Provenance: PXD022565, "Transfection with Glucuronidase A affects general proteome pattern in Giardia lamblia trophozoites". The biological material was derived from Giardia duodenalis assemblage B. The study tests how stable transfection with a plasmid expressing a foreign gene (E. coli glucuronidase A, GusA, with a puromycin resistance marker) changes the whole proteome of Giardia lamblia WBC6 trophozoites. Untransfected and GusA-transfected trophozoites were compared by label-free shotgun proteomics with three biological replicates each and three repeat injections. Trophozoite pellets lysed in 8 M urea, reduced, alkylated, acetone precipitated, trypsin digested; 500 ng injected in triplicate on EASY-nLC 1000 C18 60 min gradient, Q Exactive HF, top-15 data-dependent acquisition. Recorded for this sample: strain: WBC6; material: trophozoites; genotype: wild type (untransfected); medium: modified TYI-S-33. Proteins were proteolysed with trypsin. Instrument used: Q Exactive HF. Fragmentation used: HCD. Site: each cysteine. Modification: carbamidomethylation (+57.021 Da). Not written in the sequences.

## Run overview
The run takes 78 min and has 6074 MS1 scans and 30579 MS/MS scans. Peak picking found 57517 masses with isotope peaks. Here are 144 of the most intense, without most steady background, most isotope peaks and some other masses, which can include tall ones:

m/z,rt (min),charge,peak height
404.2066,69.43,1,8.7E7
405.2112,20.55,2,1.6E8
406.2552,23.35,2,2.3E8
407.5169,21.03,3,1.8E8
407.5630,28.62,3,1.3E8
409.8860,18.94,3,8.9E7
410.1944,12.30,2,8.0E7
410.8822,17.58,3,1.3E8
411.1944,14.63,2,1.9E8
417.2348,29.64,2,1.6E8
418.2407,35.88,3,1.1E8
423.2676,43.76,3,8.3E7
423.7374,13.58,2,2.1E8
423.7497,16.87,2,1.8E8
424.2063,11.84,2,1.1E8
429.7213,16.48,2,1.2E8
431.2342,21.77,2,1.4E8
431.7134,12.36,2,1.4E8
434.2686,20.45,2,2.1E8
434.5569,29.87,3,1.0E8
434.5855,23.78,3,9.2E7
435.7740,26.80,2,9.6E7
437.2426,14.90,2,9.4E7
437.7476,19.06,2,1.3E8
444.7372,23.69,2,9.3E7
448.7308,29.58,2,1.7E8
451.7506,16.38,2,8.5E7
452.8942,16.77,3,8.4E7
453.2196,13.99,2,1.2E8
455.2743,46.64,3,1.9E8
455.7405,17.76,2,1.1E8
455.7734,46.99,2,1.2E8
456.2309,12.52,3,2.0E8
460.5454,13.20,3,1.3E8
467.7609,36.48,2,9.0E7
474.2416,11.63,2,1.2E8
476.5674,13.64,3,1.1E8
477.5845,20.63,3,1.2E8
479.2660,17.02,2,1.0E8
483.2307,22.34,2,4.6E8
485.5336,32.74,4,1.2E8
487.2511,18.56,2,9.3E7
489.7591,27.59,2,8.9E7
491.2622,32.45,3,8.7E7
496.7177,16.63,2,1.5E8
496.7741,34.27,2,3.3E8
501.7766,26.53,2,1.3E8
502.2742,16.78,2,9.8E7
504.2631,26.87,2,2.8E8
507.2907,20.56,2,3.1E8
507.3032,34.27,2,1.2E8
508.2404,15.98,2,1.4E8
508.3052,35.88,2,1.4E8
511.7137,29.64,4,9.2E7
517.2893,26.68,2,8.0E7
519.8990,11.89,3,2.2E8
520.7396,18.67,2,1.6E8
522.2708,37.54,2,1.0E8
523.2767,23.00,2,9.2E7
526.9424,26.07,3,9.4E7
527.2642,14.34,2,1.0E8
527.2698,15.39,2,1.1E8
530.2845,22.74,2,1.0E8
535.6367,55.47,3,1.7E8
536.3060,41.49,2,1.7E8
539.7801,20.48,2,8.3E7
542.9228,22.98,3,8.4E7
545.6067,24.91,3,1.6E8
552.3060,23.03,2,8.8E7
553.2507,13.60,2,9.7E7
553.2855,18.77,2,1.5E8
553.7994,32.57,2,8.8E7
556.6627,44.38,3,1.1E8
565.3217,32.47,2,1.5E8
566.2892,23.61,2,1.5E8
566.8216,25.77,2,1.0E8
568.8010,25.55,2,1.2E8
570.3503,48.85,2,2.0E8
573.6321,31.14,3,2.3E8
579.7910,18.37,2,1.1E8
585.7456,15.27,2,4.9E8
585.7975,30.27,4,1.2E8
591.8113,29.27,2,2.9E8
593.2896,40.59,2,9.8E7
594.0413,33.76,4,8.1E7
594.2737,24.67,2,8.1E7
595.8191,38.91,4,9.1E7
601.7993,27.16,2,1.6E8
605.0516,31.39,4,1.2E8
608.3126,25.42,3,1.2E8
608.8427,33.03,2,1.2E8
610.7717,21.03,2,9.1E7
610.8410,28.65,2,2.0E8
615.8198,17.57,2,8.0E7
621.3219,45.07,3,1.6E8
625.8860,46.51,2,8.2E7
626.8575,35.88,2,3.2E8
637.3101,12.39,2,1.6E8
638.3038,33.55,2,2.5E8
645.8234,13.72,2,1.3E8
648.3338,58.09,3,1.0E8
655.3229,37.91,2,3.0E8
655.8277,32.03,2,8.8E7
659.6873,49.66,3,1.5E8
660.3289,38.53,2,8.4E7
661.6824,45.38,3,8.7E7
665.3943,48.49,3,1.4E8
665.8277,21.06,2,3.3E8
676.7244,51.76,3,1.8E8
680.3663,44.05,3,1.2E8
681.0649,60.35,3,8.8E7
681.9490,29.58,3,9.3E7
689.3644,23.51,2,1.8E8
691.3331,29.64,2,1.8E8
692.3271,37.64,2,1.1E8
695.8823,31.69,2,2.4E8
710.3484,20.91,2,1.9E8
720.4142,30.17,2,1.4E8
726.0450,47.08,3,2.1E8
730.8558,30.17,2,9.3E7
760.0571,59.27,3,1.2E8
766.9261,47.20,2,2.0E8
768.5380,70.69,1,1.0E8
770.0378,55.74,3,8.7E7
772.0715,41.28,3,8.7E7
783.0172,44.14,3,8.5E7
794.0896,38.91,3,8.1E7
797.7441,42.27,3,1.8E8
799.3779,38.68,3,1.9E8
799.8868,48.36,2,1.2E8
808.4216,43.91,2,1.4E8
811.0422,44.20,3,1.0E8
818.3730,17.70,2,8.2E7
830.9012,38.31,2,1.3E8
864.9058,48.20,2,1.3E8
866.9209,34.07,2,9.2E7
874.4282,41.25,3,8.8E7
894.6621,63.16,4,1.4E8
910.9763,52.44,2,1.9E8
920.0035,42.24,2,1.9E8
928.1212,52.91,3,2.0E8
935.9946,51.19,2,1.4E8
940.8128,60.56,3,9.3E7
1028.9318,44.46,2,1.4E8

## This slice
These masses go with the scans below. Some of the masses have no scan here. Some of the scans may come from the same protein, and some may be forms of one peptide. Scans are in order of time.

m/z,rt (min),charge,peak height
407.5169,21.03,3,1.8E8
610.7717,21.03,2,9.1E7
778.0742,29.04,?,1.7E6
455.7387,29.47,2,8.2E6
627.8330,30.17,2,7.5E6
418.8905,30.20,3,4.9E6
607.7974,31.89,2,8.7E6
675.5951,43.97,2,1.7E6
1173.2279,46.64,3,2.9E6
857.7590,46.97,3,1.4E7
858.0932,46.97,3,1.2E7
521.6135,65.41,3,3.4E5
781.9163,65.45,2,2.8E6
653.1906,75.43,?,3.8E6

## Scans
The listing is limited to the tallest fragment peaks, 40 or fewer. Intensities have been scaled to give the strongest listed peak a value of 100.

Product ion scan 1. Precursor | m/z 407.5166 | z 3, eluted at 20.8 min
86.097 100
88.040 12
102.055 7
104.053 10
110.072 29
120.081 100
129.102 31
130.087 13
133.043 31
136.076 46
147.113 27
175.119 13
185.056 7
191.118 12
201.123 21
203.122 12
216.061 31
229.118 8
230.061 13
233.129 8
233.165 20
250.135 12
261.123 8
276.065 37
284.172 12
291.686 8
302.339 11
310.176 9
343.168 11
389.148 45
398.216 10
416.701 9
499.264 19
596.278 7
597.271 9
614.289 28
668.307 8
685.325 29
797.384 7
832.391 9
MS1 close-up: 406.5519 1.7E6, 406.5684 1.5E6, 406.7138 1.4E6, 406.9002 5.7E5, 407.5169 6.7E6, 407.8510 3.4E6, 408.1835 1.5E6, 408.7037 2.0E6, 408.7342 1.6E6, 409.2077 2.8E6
Peaks accounted for:
86.097,imm L/I
88.040,imm D
110.072,imm H
120.081,imm F
129.102,y1-H2O
130.087,y1-NH3
133.043,a1
147.113,y1
201.123,internal DL-CO
229.118,internal DL
250.135,y4(2+)
276.065,b2
284.172,y2
343.168,y6(2+)
389.148,b3
398.216,y3
416.701,y7(2+)
499.264,y4
596.278,y5-H2O
614.289,y5
668.307,y6-NH3
685.325,y6
832.391,y7
Best hit: CDLFADTNHK
Match confidence: very strong
Other possibilities: n/a

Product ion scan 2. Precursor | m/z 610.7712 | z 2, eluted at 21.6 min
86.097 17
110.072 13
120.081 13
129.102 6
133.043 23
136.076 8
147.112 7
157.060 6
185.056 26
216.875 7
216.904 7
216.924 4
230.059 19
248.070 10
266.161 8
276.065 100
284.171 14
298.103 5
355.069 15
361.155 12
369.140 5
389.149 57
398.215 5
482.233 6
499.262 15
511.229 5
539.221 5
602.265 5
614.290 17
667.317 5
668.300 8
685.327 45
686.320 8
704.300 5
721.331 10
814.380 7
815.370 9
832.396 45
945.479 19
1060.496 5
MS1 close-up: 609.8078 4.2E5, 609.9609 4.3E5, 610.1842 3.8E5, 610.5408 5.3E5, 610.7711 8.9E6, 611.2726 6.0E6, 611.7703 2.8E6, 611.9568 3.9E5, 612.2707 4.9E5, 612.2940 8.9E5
The same neutral mass as scan 1, at another charge. Shared peaks include that scan's b3, y1, y2, y3, y4, y5, y6 and y7.
Peaks accounted for:
86.097,imm L/I
110.072,imm H
120.081,imm F
129.102,y1-H2O
133.043,a1
147.112,y1
248.070,a2
266.161,y2-H2O
276.065,b2
284.171,y2
361.155,a3
389.149,b3
398.215,y3
482.233,y4-NH3
499.262,y4
614.290,y5
667.317,y6-H2O
668.300,y6-NH3
685.327,y6
814.380,y7-H2O
815.370,y7-NH3
832.396,y7
945.479,y8
1060.496,y9
Best hit: CDLFADTNHK
Match confidence: very strong
Other possibilities: n/a

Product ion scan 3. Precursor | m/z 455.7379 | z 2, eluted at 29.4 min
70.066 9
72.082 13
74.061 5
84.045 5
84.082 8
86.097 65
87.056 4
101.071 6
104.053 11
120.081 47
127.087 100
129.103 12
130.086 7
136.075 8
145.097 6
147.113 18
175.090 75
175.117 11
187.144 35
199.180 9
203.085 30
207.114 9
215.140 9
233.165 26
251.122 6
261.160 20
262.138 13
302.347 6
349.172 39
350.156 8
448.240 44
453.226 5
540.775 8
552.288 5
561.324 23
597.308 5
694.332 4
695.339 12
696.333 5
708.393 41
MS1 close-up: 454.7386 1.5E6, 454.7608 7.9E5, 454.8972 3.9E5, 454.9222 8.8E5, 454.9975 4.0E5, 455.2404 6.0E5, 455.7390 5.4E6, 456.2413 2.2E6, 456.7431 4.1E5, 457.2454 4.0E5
Peaks accounted for:
72.082,imm V
84.082,imm K-NH3
86.097,imm L/I
104.053,imm M
120.081,imm F
129.103,y1-H2O
130.086,y1-NH3
147.113,y1
175.090,a2
203.085,b2
233.165,internal FI-CO
261.160,internal FI
262.138,y2
349.172,y3
350.156,b3
448.240,y4
561.324,y5
708.393,y6
Best hit: AMFIVSDK
Match confidence: very strong
Other possibilities: n/a

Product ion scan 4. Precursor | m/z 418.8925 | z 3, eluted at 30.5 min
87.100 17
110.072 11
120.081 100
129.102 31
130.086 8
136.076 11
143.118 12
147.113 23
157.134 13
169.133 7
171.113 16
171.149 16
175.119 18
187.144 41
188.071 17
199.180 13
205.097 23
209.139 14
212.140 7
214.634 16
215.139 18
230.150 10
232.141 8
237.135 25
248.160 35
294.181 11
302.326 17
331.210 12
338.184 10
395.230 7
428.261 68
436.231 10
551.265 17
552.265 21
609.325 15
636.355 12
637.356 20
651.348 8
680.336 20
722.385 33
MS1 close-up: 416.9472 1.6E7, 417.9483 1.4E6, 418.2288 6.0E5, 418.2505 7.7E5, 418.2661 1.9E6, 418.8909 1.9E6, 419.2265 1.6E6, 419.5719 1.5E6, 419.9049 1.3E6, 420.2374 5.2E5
Peaks accounted for:
110.072,imm H
120.081,imm F
175.119,y1
209.139,a2
214.634,y4(2+)
232.141,y2
237.135,b2
331.210,y3
338.184,b3
428.261,y4
680.336,b6
Best hit: HVTINDFPVGR
Match confidence: very strong
Other possibilities: n/a

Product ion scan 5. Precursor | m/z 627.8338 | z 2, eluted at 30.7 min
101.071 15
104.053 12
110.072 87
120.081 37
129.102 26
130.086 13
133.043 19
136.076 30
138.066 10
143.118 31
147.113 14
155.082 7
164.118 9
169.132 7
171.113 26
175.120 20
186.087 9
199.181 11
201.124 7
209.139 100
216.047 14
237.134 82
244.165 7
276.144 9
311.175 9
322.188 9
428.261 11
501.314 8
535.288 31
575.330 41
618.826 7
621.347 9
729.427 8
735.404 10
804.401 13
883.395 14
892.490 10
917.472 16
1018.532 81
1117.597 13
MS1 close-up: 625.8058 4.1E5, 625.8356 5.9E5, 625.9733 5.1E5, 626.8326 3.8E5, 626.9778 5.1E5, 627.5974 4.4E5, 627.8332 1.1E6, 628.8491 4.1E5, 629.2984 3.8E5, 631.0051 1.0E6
The same neutral mass as scan 4, in a different charge state and at about the same time. Recurring here: that scan's b2, y1 and y4.
Peaks accounted for:
110.072,imm H
120.081,imm F
175.120,y1
201.124,internal VT
209.139,a2
237.134,b2
428.261,y4
575.330,y5
618.826,prec-H2O(2+)
804.401,y7
1018.532,y9
1117.597,y10
Best hit: HVTINDFPVGR
Match confidence: very strong
Other possibilities: n/a

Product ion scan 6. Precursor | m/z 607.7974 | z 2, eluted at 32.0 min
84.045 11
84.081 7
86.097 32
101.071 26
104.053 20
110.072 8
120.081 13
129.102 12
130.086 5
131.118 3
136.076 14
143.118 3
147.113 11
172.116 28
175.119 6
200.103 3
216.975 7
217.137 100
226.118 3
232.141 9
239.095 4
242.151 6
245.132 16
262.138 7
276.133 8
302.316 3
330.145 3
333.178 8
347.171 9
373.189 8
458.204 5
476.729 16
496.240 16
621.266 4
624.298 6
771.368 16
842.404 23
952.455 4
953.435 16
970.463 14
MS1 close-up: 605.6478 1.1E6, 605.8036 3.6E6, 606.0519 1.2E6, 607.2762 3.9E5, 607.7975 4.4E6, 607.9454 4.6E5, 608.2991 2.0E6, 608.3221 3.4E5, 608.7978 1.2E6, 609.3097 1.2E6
Peaks accounted for:
84.045,imm Q-NH3
84.081,imm K-NH3
86.097,imm L/I
101.071,imm Q
104.053,imm M
120.081,imm F
129.102,y1-H2O
130.086,y1-NH3
136.076,imm Y
147.113,y1
200.103,internal QA
217.137,a2
242.151,internal IQ
245.132,b2
262.138,y2
276.133,internal FQ
333.178,y3
347.171,internal QAF
373.189,b3
476.729,y8-H2O(2+)
496.240,y4
624.298,y5
771.368,y6
842.404,y7
952.455,y8-H2O
953.435,y8-NH3
970.463,y8
Best hit: MIQAFQYADK
Match confidence: very strong
Other possibilities: n/a

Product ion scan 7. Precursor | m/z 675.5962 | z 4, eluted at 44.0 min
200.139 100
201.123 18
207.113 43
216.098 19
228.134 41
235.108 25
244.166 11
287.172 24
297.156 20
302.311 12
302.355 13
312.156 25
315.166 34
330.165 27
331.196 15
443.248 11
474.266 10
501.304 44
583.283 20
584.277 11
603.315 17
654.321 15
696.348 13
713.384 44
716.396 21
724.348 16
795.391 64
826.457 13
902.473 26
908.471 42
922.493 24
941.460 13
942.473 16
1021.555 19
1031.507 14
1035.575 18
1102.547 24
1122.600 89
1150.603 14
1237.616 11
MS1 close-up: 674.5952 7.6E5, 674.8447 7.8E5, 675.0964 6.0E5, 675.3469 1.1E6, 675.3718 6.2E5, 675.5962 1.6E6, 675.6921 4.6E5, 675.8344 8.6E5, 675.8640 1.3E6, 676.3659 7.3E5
Peaks accounted for:
216.098,b3
287.172,a4
297.156,b4-H2O
315.166,b4
501.304,y4
696.348,y6-NH3
713.384,y6
724.348,b8-H2O
795.391,y20(3+)
826.457,y7
Best hit: TGGVIPCGWTPEKNDFIIPDPEKK selected as M+1
Match confidence: weak
Other possibilities: n/a

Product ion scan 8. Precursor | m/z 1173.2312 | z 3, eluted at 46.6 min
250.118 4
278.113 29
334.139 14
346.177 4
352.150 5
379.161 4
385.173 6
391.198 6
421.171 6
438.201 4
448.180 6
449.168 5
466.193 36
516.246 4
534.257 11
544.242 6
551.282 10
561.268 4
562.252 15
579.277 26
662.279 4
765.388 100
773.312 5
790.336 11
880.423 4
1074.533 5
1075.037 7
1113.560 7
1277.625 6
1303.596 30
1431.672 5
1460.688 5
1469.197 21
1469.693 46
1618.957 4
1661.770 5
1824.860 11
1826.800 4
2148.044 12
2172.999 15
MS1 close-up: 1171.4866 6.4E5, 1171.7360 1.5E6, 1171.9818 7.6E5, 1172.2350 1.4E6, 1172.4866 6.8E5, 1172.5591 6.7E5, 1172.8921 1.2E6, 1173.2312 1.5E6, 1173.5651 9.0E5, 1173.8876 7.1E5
Peaks accounted for: nothing assigned
Best hit: no peptide assigned

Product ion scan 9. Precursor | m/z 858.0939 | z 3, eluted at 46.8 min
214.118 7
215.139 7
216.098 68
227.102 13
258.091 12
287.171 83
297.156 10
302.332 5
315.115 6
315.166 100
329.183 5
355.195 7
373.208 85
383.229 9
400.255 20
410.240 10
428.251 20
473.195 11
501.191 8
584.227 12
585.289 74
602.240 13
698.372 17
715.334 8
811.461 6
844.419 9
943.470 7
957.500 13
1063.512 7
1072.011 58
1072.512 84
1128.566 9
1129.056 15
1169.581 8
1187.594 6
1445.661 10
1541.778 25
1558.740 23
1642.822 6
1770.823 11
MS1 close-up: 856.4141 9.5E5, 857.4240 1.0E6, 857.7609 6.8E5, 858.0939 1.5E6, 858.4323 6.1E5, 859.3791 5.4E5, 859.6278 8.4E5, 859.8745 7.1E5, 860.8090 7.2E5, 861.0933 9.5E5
Peaks accounted for:
214.118,internal GGV
216.098,b3
227.102,internal PE
258.091,internal PC
287.171,a4
297.156,b4-H2O
315.166,b4
355.195,y3-H2O
373.208,y3
400.255,a5
410.240,b5-H2O
428.251,b5
501.191,internal PCGW
585.289,y5
602.240,internal PCGWT
698.372,y6
811.461,y7
943.470,y16(2+)
1072.011,y18(2+)
1072.512,y18(2+) 13C
1169.581,y10-H2O
1187.594,y10
1541.778,y13
1642.822,y14
Best hit: TGGVIPCGWTPEKNDFIIPDPEK selected as M+2
Match confidence: very strong
Other possibilities: n/a

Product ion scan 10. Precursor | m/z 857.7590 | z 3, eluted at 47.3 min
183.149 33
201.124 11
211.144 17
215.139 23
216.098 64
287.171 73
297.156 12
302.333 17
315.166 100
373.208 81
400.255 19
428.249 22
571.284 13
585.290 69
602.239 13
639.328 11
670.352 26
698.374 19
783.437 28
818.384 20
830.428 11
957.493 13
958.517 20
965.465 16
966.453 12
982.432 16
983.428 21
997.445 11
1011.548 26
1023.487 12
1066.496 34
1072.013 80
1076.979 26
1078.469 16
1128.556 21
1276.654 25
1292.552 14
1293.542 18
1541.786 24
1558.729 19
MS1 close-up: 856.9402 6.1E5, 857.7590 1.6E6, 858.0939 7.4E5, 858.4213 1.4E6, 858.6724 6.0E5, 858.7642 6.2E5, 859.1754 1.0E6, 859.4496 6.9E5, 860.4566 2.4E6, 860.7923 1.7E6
Peaks accounted for:
183.149,internal IP-CO
211.144,internal IP
216.098,b3
287.171,a4
297.156,b4-H2O
315.166,b4
373.208,y3
400.255,a5
428.249,b5
585.290,y5
602.239,internal PCGWT
698.374,y6
958.517,y8
1023.487,y17(2+)
1072.013,y18(2+)
1128.556,y19(2+)
1541.786,y13
Best hit: TGGVIPCGWTPEKNDFIIPDPEK selected as M+1
Match confidence: strong
Other possibilities: n/a

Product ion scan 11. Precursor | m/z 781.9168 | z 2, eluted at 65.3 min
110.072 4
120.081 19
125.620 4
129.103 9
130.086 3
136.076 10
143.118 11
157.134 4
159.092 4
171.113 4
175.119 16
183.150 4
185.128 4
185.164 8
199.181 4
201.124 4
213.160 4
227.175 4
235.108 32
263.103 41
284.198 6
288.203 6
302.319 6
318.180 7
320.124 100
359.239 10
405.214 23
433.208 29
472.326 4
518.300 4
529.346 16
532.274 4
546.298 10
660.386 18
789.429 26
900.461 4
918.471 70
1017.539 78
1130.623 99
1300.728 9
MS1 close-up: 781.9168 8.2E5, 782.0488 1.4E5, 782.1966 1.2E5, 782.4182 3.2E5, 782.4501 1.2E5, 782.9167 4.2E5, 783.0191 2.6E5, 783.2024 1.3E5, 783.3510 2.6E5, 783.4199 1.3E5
Peaks accounted for:
120.081,imm F
143.118,internal GI-CO
157.134,internal LA-CO
171.113,internal GI
175.119,y1
185.128,internal LA
185.164,internal LV-CO
199.181,internal IL-CO
213.160,internal LV
227.175,internal IL
235.108,a2
263.103,b2
284.198,internal GIL
288.203,y2
318.180,internal FGI
320.124,b3
359.239,y3
405.214,a4
433.208,b4
472.326,y4
518.300,a5
529.346,y5
546.298,b5
660.386,y6
789.429,y7
900.461,y8-H2O
918.471,y8
1017.539,y9
1130.623,y10
1300.728,y12
Best hit: DFGILVEEMGLALR
Match confidence: very strong
Other possibilities: n/a

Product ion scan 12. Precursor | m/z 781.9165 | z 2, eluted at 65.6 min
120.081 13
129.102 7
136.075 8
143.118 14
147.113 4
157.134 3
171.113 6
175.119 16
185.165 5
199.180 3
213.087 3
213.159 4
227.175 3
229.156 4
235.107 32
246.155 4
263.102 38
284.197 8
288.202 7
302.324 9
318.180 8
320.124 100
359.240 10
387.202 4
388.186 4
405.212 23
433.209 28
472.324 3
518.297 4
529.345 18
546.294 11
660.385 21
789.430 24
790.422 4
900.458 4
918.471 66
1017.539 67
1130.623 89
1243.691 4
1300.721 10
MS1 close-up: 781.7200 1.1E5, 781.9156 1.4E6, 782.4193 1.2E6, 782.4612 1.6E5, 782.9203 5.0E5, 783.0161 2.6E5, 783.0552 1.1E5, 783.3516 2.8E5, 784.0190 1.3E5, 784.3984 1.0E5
Same precursor as scan 11 and at about the same time. Shared peaks include that scan's y4, y5, y6, y7, y8, y9, y10 and y12.
Peaks accounted for:
120.081,imm F
143.118,internal GI-CO
171.113,internal GI
175.119,y1
185.165,internal LV-CO
199.180,internal IL-CO
213.159,internal LV
227.175,internal IL
235.107,a2
263.102,b2
284.197,internal GIL
288.202,y2
318.180,internal FGI
320.124,b3
359.240,y3
405.212,a4
433.209,b4
472.324,y4
518.297,a5
529.345,y5
546.294,b5
660.385,y6
789.430,y7
900.458,y8-H2O
918.471,y8
1017.539,y9
1130.623,y10
1300.721,y12
Best hit: DFGILVEEMGLALR
Match confidence: very strong
Other possibilities: n/a

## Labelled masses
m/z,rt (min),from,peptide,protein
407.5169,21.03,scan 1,CDLFADTNHK,Peroxiredoxin 1/thioredoxin peroxidase (A0A132NX20)
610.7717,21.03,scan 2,CDLFADTNHK,Peroxiredoxin 1/thioredoxin peroxidase (A0A132NX20)
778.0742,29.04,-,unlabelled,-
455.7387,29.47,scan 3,AMFIVSDK,Peroxiredoxin 1/thioredoxin peroxidase (A0A132NX20)
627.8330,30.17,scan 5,HVTINDFPVGR,Peroxiredoxin 1/thioredoxin peroxidase (A0A132NX20)
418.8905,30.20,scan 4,HVTINDFPVGR,Peroxiredoxin 1/thioredoxin peroxidase (A0A132NX20)
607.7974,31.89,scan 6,MIQAFQYADK,Peroxiredoxin 1/thioredoxin peroxidase (A0A132NX20)
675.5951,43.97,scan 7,TGGVIPCGWTPEKNDFIIPDPEKK selected as M+1 (uncertain),"Peroxiredoxin 1/thioredoxin peroxidase (A0A132NX20), if the peptide is right"
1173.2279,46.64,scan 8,unlabelled,-
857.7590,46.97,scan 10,TGGVIPCGWTPEKNDFIIPDPEK selected as M+1,Peroxiredoxin 1/thioredoxin peroxidase (A0A132NX20)
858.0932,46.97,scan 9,TGGVIPCGWTPEKNDFIIPDPEK selected as M+2,Peroxiredoxin 1/thioredoxin peroxidase (A0A132NX20)
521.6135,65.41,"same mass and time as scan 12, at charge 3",DFGILVEEMGLALR,Peroxiredoxin 1/thioredoxin peroxidase (A0A132NX20)
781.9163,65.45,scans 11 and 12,DFGILVEEMGLALR,Peroxiredoxin 1/thioredoxin peroxidase (A0A132NX20)
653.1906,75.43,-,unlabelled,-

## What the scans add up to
- Scans 1, 2, 3, 4, 5, 6, 9, 10, 11 and 12: 6 peptides of Peroxiredoxin 1/thioredoxin peroxidase (QR46_1347, A0A132NX20). These scans cover residues 165-174, 178-199, 204-214 and 222-254 of its 265 residues. Scan 7 may belong here too.